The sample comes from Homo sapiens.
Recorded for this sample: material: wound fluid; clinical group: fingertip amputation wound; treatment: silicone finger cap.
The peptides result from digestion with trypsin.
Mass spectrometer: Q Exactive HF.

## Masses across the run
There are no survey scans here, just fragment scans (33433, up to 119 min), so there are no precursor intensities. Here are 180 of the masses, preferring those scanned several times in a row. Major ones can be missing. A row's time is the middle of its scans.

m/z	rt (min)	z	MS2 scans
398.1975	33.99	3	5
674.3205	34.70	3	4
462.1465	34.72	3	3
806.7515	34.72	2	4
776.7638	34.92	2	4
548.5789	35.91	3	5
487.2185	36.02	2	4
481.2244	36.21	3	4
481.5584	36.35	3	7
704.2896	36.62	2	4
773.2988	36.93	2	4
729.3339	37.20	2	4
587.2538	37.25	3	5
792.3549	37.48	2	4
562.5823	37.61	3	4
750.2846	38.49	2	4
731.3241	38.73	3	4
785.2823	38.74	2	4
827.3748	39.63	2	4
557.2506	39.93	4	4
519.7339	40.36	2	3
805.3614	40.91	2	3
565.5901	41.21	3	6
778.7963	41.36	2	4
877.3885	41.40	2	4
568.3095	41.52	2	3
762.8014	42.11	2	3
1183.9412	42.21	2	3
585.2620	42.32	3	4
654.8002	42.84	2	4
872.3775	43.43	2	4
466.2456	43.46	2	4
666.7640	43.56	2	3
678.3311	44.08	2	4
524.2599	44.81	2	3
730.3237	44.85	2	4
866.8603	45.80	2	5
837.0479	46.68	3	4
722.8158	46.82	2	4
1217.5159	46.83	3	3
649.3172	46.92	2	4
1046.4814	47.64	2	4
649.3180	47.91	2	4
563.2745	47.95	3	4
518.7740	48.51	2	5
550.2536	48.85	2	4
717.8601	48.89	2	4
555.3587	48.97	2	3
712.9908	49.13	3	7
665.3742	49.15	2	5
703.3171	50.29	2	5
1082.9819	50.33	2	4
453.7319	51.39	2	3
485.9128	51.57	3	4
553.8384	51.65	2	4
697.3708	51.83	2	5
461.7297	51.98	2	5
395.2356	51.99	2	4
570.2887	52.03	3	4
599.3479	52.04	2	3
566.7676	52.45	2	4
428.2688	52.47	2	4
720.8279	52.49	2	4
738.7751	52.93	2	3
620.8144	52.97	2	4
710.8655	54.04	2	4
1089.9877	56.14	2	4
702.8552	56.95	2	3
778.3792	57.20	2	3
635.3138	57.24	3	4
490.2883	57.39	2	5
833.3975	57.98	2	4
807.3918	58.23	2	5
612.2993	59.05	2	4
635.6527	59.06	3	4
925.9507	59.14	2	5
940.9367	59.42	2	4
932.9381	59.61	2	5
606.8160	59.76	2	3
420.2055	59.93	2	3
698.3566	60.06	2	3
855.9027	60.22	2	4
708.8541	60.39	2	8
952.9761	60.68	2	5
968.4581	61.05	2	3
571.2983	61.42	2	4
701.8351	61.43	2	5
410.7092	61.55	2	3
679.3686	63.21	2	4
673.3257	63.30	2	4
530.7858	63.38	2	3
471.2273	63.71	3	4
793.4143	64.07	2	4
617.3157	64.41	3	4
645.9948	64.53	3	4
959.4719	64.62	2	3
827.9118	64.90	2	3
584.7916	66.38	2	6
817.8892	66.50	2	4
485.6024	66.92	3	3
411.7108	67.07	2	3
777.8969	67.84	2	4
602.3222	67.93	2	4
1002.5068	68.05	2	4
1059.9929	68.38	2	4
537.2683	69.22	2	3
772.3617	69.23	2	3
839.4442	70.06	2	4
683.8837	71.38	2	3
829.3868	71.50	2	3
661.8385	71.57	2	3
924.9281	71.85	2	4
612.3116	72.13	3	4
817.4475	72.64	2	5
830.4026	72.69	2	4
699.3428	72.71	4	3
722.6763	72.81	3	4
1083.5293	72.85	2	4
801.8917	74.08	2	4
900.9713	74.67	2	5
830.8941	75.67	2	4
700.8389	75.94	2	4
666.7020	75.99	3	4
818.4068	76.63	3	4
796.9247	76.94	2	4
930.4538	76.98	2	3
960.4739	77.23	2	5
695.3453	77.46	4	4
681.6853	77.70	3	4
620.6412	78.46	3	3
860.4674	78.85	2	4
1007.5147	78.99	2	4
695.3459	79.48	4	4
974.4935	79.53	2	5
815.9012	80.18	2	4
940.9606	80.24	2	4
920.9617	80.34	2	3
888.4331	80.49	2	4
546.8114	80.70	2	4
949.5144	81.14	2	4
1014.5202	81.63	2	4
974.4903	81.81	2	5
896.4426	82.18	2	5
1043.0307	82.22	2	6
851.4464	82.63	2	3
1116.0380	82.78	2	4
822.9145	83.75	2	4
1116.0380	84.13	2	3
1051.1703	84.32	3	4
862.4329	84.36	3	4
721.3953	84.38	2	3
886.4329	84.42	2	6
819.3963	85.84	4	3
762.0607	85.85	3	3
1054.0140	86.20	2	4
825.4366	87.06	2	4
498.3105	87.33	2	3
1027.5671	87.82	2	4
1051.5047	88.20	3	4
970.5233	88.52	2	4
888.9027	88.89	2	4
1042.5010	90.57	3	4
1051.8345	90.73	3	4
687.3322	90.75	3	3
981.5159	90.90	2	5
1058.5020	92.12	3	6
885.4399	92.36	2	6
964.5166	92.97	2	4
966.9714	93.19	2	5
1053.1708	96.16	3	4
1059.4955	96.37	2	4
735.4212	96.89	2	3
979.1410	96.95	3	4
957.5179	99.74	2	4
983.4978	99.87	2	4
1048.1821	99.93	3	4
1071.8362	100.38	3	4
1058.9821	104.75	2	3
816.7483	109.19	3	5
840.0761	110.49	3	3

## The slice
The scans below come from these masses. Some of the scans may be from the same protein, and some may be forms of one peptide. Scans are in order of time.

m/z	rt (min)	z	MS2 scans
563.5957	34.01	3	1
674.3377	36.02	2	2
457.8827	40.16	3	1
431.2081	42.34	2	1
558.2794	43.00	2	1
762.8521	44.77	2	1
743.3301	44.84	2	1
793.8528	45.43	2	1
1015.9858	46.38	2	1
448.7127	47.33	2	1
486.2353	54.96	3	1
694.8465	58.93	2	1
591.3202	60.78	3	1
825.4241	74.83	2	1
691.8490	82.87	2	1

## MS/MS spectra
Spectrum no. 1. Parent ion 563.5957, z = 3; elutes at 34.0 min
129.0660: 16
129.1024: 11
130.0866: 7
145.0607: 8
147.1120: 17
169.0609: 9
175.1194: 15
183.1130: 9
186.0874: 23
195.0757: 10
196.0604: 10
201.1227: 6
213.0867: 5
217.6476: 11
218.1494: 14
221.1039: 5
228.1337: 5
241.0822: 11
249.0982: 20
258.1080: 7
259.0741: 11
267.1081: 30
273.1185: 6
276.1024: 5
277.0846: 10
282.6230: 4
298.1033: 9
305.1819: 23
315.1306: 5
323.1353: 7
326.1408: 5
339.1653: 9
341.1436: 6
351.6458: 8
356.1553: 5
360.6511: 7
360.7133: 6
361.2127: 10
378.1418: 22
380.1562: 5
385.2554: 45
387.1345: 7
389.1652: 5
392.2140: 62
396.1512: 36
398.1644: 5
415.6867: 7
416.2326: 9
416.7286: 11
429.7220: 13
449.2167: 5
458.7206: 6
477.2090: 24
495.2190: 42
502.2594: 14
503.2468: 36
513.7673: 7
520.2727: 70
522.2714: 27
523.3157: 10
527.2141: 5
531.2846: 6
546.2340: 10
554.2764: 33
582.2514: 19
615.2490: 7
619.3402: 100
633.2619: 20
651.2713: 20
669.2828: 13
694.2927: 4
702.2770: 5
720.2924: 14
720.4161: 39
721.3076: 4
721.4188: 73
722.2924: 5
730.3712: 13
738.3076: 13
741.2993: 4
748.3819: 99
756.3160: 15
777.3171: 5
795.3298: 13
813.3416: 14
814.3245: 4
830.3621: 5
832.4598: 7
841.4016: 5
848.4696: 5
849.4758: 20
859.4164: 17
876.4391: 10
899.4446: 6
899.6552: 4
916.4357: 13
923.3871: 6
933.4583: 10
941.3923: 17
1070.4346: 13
Best candidate: EHEVSSSGQEVQSSAK
Probability: 99%
Identified fragments:
  129.1024 y_1-H2O
  130.0866 y_1-NH3
  145.0607 internal SG
  147.1120 y_1
  186.0874 internal GQ
  201.1227 y_2-NH3
  218.1494 y_2
  228.1337 internal VQ
  249.0982 b_2-H2O
  258.1080 internal QE
  267.1081 b_2
  273.1185 internal SGQ
  282.6230 b_5-H2O 2+
  305.1819 y_3
  315.1306 internal GQE
  326.1408 b_6-H2O 2+
  378.1418 b_3-H2O
  392.2140 y_4
  396.1512 b_3
  398.1644 b_8-H2O 2+
  429.7220 y_8-H2O 2+
  458.7206 y_9-NH3 2+
  477.2090 b_4-H2O
  495.2190 b_4
  502.2594 y_5-H2O
  503.2468 y_5-NH3
  520.2727 y_5
  527.2141 b_10-NH3 2+
  582.2514 b_5
  619.3402 y_6
  651.2713 b_6-H2O
  669.2828 b_6
  730.3712 y_7-H2O
  738.3076 b_7-H2O
  748.3819 y_7
  756.3160 b_7
  795.3298 b_8-H2O
  813.3416 b_8
  859.4164 y_8-NH3
  876.4391 y_8
  916.4357 y_9-NH3
  923.3871 b_9-H2O
  933.4583 y_9
  941.3923 b_9
  1070.4346 b_10

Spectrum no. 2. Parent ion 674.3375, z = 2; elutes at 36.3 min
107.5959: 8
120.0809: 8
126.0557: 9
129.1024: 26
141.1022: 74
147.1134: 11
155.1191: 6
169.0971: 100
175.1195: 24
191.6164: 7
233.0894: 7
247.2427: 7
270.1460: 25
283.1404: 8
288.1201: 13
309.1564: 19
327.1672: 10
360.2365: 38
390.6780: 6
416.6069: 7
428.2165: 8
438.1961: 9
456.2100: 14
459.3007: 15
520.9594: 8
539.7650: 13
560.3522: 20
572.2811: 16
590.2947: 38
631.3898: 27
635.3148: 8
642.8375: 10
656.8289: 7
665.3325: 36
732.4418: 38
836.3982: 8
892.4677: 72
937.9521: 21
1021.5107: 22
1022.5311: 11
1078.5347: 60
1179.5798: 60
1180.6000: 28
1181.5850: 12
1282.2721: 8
Best candidate: [Delta:H(2)C(2)]-AATGEC[Carbamidomethyl]TATVGKR
Probability: 85%
Identified fragments:
  141.1022 a_2
  169.0971 b_2
  175.1195 y_1
  270.1460 b_3
  288.1201 internal TGE
  309.1564 b_4-H2O
  327.1672 b_4
  360.2365 y_3
  428.2165 a_5
  438.1961 b_5-H2O
  456.2100 b_5
  459.3007 y_4
  539.7650 y_10 2+
  560.3522 y_5
  590.2947 y_11 2+
  631.3898 y_6
  665.3325 prec-H2O 2+
  732.4418 y_7
  892.4677 y_8
  1021.5107 y_9
  1078.5347 y_10
  1179.5798 y_11

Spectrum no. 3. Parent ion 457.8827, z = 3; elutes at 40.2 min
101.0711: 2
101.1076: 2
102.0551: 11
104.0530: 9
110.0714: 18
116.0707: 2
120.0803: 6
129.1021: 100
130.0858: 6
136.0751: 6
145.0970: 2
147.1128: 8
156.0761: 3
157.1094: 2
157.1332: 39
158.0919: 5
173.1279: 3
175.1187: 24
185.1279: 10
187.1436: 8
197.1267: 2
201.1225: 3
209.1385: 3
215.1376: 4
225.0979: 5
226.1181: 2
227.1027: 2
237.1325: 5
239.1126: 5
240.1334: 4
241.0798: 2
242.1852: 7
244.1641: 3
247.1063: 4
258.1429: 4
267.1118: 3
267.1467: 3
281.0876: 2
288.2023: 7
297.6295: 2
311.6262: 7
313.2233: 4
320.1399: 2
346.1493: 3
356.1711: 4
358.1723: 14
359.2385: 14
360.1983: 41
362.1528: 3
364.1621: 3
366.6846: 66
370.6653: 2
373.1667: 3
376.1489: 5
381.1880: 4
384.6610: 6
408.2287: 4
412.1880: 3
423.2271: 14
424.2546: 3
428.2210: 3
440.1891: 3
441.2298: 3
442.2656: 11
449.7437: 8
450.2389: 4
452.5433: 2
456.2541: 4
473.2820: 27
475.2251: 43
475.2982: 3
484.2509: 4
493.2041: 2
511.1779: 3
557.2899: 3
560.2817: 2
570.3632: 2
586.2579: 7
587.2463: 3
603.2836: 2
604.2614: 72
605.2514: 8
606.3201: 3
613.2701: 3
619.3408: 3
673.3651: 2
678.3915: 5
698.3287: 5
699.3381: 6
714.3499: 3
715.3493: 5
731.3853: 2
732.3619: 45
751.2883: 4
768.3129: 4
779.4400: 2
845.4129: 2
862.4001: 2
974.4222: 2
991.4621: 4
Best candidate: KN[Deamidated]HEEEMNALR
Probability: 98%
Identified fragments:
  101.1076 a_1
  102.0551 imm(E)
  104.0530 imm(M)
  110.0714 imm(H)
  157.1094 y_1-H2O
  158.0919 y_1-NH3
  175.1187 y_1
  226.1181 b_2-H2O
  227.1027 b_2-NH3
  247.1063 b_4-NH3 2+
  288.2023 y_2
  311.6262 b_5-NH3 2+
  320.1399 b_5 2+
  359.2385 y_3
  364.1621 b_3-NH3
  376.1489 b_6-NH3 2+
  381.1880 b_3
  384.6610 b_6 2+
  456.2541 y_4-NH3
  473.2820 y_4
  493.2041 b_4-NH3
  613.2701 y_10-H2O 2+
  715.3493 y_6-H2O
  751.2883 b_6-NH3
  768.3129 b_6
  862.4001 y_7
  974.4222 y_8-NH3

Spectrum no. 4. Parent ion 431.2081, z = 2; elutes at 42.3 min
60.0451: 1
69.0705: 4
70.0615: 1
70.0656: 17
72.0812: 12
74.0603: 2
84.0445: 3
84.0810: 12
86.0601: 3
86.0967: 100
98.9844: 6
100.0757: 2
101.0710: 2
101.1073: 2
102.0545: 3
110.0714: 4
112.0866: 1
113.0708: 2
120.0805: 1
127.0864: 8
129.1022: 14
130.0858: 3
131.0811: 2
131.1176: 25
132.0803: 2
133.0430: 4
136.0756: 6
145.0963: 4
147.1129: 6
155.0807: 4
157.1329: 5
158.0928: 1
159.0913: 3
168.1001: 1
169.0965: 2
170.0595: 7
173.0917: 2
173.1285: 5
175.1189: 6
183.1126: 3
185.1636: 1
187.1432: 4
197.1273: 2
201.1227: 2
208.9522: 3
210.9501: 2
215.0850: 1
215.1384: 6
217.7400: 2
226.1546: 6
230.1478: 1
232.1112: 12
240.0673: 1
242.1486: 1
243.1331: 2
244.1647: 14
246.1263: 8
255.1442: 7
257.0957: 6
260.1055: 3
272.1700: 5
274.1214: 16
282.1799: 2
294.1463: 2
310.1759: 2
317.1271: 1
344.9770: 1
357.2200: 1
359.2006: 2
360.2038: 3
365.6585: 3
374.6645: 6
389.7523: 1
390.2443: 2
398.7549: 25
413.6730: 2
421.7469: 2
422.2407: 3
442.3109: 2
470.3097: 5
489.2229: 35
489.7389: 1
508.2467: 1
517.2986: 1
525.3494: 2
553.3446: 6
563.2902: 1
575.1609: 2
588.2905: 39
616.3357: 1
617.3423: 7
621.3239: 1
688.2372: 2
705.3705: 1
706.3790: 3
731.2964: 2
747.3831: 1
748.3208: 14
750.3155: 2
Best candidate: IC[Carbamidomethyl]VGC[Carbamidomethyl]PR
Probability: 98%
Identified fragments:
  70.0656 imm(P)
  72.0812 imm(V)
  86.0967 imm(L/I)
  112.0866 imm(R-NH3)
  133.0430 imm(C(cam))
  158.0928 y_1-NH3
  175.1189 y_1
  232.1112 internal C[Carbamidomethyl]V-CO
  246.1263 a_2
  255.1442 y_2-NH3
  260.1055 internal C[Carbamidomethyl]V
  272.1700 y_2
  274.1214 b_2
  317.1271 internal C[Carbamidomethyl]VG
  374.6645 y_6 2+
  489.2229 y_4
  588.2905 y_5
  731.2964 y_6-NH3
  748.3208 y_6

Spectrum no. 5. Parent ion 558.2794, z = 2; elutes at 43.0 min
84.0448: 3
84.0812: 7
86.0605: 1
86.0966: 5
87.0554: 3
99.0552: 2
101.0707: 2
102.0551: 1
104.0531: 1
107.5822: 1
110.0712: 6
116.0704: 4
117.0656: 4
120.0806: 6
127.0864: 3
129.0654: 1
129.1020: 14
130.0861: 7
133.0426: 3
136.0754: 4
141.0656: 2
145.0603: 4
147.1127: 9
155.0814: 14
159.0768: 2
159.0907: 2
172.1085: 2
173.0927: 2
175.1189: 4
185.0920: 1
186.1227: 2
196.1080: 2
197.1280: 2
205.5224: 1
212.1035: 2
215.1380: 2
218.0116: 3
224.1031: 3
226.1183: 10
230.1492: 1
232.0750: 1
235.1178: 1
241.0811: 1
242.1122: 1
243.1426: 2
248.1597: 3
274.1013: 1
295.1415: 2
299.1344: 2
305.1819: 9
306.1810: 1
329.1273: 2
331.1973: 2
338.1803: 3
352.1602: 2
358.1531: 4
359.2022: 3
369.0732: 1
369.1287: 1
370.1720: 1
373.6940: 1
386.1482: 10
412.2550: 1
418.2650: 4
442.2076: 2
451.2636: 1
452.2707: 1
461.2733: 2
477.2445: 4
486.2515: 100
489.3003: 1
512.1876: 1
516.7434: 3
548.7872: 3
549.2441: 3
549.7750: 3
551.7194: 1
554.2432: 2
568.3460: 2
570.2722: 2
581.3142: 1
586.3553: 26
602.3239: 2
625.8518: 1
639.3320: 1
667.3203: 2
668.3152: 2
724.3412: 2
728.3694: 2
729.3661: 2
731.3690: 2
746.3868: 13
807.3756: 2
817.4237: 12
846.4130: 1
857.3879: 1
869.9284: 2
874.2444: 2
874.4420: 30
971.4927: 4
Best candidate: GSPGAC[Carbamidomethyl]PALGTK
Probability: 99%
Identified fragments:
  84.0812 imm(K-NH3)
  86.0966 imm(L/I)
  101.0707 internal GA-CO
  117.0656 a_2
  127.0864 internal PG-CO
  129.0654 internal GA
  129.1020 y_1-H2O
  130.0861 y_1-NH3
  133.0426 imm(C(cam))
  141.0656 internal GT-H2O
  145.0603 b_2
  147.1127 y_1
  155.0814 internal PG
  159.0768 internal GT
  185.0920 internal SP
  224.1031 b_3-H2O
  226.1183 internal PGA
  230.1492 y_2-H2O
  232.0750 internal AC[Carbamidomethyl]
  242.1122 b_3
  248.1597 y_2
  299.1344 b_4
  305.1819 y_3
  329.1273 internal AC[Carbamidomethyl]P
  352.1602 b_5-H2O
  370.1720 b_5
  373.6940 y_7 2+
  386.1482 internal PGAC[Carbamidomethyl]
  418.2650 y_4
  442.2076 internal C[Carbamidomethyl]PAL
  477.2445 y_10-H2O 2+
  486.2515 y_10 2+
  489.3003 y_5
  512.1876 b_6-H2O
  568.3460 y_6-H2O
  586.3553 y_6
  728.3694 y_7-H2O
  729.3661 y_7-NH3
  746.3868 y_7
  817.4237 y_8
  874.4420 y_9
  971.4927 y_10

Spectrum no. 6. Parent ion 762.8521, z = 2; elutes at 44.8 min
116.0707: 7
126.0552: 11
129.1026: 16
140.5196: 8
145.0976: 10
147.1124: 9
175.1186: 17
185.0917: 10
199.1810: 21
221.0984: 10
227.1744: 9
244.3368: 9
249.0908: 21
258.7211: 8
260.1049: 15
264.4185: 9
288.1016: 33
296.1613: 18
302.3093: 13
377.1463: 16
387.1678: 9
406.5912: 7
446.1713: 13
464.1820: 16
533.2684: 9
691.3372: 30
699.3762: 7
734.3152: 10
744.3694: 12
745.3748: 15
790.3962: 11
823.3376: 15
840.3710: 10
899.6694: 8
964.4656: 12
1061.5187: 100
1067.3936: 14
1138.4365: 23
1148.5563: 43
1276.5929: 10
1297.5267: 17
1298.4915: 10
Best candidate: M[Oxidation]TQSPSSVSASVGDR
Probability: 99%
Identified fragments:
  175.1186 y_1
  185.0917 b_2-CH4SO
  221.0984 a_2
  249.0908 b_2
  377.1463 b_3
  446.1713 b_4-H2O
  464.1820 b_4
  533.2684 y_5
  691.3372 y_7
  790.3962 y_8
  964.4656 y_10
  1061.5187 y_11
  1148.5563 y_12
  1276.5929 y_13

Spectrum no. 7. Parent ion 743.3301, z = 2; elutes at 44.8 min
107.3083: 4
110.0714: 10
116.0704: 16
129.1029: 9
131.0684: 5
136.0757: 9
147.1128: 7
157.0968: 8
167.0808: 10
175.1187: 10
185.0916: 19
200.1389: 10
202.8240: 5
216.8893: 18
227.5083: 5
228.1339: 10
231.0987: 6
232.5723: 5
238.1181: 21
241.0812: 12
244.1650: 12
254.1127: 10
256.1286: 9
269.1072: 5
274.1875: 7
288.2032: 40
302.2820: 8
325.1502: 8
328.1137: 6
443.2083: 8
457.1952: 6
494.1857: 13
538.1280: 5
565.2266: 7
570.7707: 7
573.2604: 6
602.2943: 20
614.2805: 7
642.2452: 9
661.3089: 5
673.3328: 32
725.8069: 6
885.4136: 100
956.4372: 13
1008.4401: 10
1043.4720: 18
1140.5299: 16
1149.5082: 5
Best candidate: EESPSAPDAPTC[Carbamidomethyl]PK
Probability: 99%
Identified fragments:
  129.1029 y_1-H2O
  147.1128 y_1
  157.0968 internal SP-CO
  167.0808 internal SP-H2O
  185.0916 internal SP
  231.0987 a_2
  238.1181 internal PSA-H2O
  241.0812 b_2-H2O
  244.1650 y_2
  256.1286 internal PSA
  328.1137 b_3-H2O
  443.2083 y_8 2+
  570.7707 y_11 2+
  602.2943 y_5
  614.2805 y_12 2+
  673.3328 y_6
  885.4136 y_8
  956.4372 y_9
  1043.4720 y_10
  1140.5299 y_11

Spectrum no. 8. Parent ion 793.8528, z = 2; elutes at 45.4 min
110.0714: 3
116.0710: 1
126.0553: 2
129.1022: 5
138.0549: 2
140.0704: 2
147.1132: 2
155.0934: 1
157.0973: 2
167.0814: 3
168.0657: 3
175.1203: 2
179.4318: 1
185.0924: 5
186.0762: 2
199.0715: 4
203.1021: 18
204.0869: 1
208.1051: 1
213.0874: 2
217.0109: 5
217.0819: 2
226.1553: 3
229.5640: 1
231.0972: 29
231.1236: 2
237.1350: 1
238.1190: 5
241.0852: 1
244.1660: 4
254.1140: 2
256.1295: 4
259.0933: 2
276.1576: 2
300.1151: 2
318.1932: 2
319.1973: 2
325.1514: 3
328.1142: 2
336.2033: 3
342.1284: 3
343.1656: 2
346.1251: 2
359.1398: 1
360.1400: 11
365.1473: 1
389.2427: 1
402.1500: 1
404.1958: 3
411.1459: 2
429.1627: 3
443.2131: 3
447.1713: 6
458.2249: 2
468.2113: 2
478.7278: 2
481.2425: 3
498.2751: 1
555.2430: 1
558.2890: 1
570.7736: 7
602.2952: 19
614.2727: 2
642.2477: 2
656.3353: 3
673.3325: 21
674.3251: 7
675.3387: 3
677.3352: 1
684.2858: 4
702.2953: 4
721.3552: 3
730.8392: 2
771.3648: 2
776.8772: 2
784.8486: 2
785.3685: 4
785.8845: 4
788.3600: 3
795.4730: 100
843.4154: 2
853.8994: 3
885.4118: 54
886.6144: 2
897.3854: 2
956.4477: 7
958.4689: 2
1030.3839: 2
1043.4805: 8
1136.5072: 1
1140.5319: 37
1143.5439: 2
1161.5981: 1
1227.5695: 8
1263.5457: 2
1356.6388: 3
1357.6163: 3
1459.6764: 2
Compared with scan 7, the neutral mass is about 101.05 Da heavier. Shared peaks include that scan's y_5, y_6, y_8, y_8 2+, y_9, y_10, y_11 and y_11 2+.
Best candidate: TEESPSAPDAPTC[Carbamidomethyl]PK
Probability: 99%
Identified fragments:
  129.1022 y_1-H2O
  147.1132 y_1
  157.0973 internal SP-CO
  167.0814 internal SP-H2O
  185.0924 internal SP
  199.0715 internal ES-H2O
  203.1021 a_2
  213.0874 b_2-H2O
  217.0819 internal ES
  226.1553 y_2-H2O
  231.0972 b_2
  238.1190 internal PSA-H2O
  244.1660 y_2
  256.1295 internal PSA
  259.0933 internal EE
  328.1142 internal EES-H2O
  342.1284 b_3-H2O
  346.1251 internal EES
  359.1398 internal PTC[Carbamidomethyl]
  360.1400 b_3
  404.1958 y_3
  429.1627 b_4-H2O
  443.2131 y_8 2+
  447.1713 b_4
  468.2113 internal PSAPD
  478.7278 y_9 2+
  570.7736 y_11 2+
  602.2952 y_5
  673.3325 y_6
  684.2858 b_7-H2O
  702.2953 b_7
  784.8486 prec-H2O 2+
  788.3600 y_7
  885.4118 y_8
  956.4477 y_9
  1043.4805 y_10
  1140.5319 y_11
  1227.5695 y_12

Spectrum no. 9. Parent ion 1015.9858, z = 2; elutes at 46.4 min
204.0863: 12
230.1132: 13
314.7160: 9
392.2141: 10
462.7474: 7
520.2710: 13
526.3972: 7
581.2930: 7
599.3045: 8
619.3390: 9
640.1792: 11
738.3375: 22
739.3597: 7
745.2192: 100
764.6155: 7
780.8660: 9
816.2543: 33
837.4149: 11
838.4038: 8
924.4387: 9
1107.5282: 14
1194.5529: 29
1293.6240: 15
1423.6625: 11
Relative to scan 1, the neutral mass is about 342.19 Da heavier. Recurring here: that scan's y_4, y_5 and y_6. Moved by the same mass: that scan's b_3 to 738.3375 (b_6 here), b_4 to 837.4149 (b_7 here), b_5 to 924.4387 (b_8 here).
Best candidate: TQIEHEVSSSGQEVQSSAK
Probability: 90%
Identified fragments:
  230.1132 b_2
  392.2141 y_4
  520.2710 y_5
  619.3390 y_6
  738.3375 b_6
  837.4149 b_7
  924.4387 b_8
  1107.5282 y_11
  1194.5529 y_12
  1293.6240 y_13

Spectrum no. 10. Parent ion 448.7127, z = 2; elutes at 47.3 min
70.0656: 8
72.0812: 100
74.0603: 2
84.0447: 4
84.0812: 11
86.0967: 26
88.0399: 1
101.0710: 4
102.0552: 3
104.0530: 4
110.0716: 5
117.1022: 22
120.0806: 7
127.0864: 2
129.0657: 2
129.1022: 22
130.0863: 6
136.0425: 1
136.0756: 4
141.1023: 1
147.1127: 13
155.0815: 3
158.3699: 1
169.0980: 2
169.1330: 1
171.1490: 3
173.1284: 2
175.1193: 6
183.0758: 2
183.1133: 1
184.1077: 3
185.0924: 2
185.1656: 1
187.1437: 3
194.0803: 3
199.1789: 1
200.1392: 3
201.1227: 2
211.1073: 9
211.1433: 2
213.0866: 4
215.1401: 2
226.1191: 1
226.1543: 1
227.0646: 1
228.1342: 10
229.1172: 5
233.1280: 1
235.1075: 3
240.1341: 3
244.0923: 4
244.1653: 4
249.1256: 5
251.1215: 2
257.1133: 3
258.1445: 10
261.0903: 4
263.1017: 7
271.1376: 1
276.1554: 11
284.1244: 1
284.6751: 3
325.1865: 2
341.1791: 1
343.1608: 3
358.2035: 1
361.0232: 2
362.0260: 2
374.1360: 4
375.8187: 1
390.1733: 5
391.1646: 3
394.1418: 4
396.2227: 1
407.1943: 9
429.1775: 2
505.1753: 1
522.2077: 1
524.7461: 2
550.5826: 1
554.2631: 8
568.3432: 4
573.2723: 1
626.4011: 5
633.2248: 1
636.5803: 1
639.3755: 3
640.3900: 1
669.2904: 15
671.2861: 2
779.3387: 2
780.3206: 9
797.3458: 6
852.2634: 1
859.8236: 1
Best candidate: VQDFMEK
Probability: 99%
Identified fragments:
  72.0812 imm(V)
  84.0447 imm(E-H2O)
  84.0812 imm(K-NH3)
  88.0399 imm(D)
  101.0710 imm(Q)
  102.0552 imm(E)
  104.0530 imm(M)
  120.0806 imm(F)
  129.1022 y_1-H2O
  130.0863 y_1-NH3
  147.1127 y_1
  200.1392 a_2
  211.1073 b_2-NH3
  228.1342 b_2
  235.1075 internal DF-CO
  244.0923 internal QD
  258.1445 y_2-H2O
  261.0903 internal ME
  263.1017 internal DF
  276.1554 y_2
  343.1608 b_3
  390.1733 y_3-NH3
  394.1418 internal DFM
  407.1943 y_3
  554.2631 y_4
  669.2904 y_5
  779.3387 y_6-H2O
  780.3206 y_6-NH3
  797.3458 y_6

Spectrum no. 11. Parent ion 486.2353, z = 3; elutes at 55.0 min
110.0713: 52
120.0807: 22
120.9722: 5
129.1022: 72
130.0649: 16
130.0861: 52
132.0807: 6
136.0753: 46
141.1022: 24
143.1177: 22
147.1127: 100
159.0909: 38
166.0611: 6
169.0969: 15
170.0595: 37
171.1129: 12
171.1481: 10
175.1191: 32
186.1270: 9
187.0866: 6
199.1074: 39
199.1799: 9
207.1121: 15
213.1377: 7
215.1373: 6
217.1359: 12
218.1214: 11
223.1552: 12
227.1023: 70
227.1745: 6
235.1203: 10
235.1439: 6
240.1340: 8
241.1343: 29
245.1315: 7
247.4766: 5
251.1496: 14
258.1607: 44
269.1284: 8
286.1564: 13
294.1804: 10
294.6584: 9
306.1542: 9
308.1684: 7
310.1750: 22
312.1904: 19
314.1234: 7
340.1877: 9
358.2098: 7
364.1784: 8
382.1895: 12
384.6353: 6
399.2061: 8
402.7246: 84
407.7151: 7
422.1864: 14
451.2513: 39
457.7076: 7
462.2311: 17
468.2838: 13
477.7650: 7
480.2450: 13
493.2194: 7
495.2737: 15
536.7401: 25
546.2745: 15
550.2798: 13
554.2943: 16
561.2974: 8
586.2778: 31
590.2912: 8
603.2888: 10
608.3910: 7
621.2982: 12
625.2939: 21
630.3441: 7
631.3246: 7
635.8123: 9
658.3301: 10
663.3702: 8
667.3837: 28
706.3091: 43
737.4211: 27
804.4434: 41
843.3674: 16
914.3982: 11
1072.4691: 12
Best candidate: WVVSAAHC[Carbamidomethyl]FSHR
Probability: 99%
Identified fragments:
  110.0713 imm(H)
  120.0807 imm(F)
  159.0909 imm(W)
  175.1191 y_1
  258.1607 a_2
  286.1564 b_2
  382.1895 y_3-NH3
  399.2061 y_3
  422.1864 y_6 2+
  457.7076 y_7 2+
  493.2194 y_8 2+
  536.7401 y_9 2+
  546.2745 y_4
  586.2778 y_10 2+
  635.8123 y_11 2+
  706.3091 y_5
  843.3674 y_6
  914.3982 y_7
  1072.4691 y_9

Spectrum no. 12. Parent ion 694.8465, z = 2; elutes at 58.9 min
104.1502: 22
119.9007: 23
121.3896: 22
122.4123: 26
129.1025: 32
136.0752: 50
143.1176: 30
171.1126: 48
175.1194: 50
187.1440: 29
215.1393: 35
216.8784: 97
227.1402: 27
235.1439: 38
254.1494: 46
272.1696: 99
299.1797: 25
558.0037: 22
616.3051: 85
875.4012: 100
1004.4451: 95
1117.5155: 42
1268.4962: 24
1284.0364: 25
Best candidate: AVTLEC[Carbamidomethyl]VSAGEPR
Probability: 99%
Identified fragments:
  143.1176 a_2
  171.1126 b_2
  175.1194 y_1
  187.1440 internal TL-CO
  215.1393 internal TL
  254.1494 b_3-H2O
  272.1696 y_2
  616.3051 y_6
  875.4012 y_8
  1004.4451 y_9
  1117.5155 b_11

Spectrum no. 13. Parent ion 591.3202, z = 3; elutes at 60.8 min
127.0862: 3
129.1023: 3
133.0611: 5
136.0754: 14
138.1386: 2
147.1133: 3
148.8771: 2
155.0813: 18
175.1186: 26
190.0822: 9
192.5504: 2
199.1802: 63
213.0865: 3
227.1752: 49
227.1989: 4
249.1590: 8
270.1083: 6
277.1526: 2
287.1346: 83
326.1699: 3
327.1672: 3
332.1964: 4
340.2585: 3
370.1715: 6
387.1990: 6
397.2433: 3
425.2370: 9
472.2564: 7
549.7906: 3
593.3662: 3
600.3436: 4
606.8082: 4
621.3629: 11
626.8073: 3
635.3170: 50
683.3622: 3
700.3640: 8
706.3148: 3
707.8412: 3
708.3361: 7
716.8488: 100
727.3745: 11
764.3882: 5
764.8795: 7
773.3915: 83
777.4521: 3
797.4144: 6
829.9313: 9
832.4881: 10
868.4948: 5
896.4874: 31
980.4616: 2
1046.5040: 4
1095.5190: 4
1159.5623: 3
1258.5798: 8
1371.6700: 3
Best candidate: LILEHQEKANRLQR, carrying an aluminium ion in place of three protons (+23.958 Da) at an undetermined site
Probability: 40%
Identified fragments:
  175.1186 y_1
  199.1802 a_2
  227.1752 b_2
  340.2585 b_3
  707.8412 y_11-H2O 2+
  708.3361 y_11-NH3 2+
  716.8488 y_11 2+
  764.3882 y_12-H2O 2+
  764.8795 y_12-NH3 2+
  773.3915 y_12 2+
  829.9313 y_13 2+

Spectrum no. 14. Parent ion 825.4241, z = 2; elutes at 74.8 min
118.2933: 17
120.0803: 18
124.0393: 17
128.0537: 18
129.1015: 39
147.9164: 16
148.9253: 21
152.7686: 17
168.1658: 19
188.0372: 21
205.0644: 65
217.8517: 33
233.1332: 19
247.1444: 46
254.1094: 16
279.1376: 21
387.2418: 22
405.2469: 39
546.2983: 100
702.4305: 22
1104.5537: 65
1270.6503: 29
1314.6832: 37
Best candidate: KIYPTVNC[Carbamidomethyl]QPLGM[Oxidation]I
Probability: 90%
Identified fragments:
  205.0644 internal GM[Oxidation]
  279.1376 y_2
  387.2418 b_3-H2O
  405.2469 b_3
  546.2983 y_5
  702.4305 b_6
  1104.5537 b_9
  1314.6832 b_11

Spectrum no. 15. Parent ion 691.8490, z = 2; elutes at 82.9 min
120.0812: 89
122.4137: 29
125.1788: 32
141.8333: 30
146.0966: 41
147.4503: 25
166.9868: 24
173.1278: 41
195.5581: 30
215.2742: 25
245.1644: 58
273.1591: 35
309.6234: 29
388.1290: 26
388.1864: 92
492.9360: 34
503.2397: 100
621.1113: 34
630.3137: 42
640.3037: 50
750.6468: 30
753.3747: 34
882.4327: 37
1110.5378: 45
Best candidate: [Delta:H(2)C(2)]-VFDLELHPAC[Carbamidomethyl]R
Probability: 85%
Identified fragments:
  120.0812 imm(F)
  245.1644 a_2
  273.1591 b_2
  388.1864 b_3
  503.2397 y_4
  630.3137 b_5
  640.3037 y_5
  753.3747 y_6
  882.4327 y_7
  1110.5378 y_9

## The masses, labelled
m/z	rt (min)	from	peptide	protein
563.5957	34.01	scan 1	EHEVSSSGQEVQSSAK	KRT9 (or a close relative)
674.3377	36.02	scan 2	[Delta:H(2)C(2)]-AATGEC[Carbamidomethyl]TATVGKR	KNG1
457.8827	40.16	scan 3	KN[Deamidated]HEEEMNALR	KRT14 (or a close relative)
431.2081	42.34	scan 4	IC[Carbamidomethyl]VGC[Carbamidomethyl]PR	KNG1
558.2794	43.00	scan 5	GSPGAC[Carbamidomethyl]PALGTK	RTN3
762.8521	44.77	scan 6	M[Oxidation]TQSPSSVSASVGDR	IGKV1D-12 (or a close relative)
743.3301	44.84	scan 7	EESPSAPDAPTC[Carbamidomethyl]PK	PCOLCE
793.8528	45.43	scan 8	TEESPSAPDAPTC[Carbamidomethyl]PK	PCOLCE
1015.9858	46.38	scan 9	TQIEHEVSSSGQEVQSSAK	KRT9 (or a close relative)
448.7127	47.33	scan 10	VQDFMEK	PLBD1
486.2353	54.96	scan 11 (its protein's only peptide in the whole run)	WVVSAAHC[Carbamidomethyl]FSHR	PRSS57 (rests on one peptide)
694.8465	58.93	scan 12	AVTLEC[Carbamidomethyl]VSAGEPR	HSPG2
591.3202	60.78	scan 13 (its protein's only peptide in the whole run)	LILEHQEKANRLQR and an aluminium ion in place of three protons (+23.958 Da), position not fixed by the fragments (only a guess)	SCLT1, if the peptide is right (rests on one peptide)
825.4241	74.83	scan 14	KIYPTVNC[Carbamidomethyl]QPLGM[Oxidation]I	KNG1
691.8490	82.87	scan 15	[Delta:H(2)C(2)]-VFDLELHPAC[Carbamidomethyl]R	PCOLCE

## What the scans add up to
- Scans 1 and 9: 2 peptides of Keratin, type I cytoskeletal 9 (KRT9, P35527). These scans cover residues 350-368 of its 623 residues.
- Scans 2, 4 and 14: 3 peptides of Kininogen-1 (KNG1, P01042). These scans cover residues 102-114, 263-269 and 363-376 of its 644 residues.
- Scans 7, 8 and 15: 3 peptides of Procollagen C-endopeptidase enhancer 1 (PCOLCE, Q15113). These scans cover residues 81-91 and 306-320 of its 449 residues.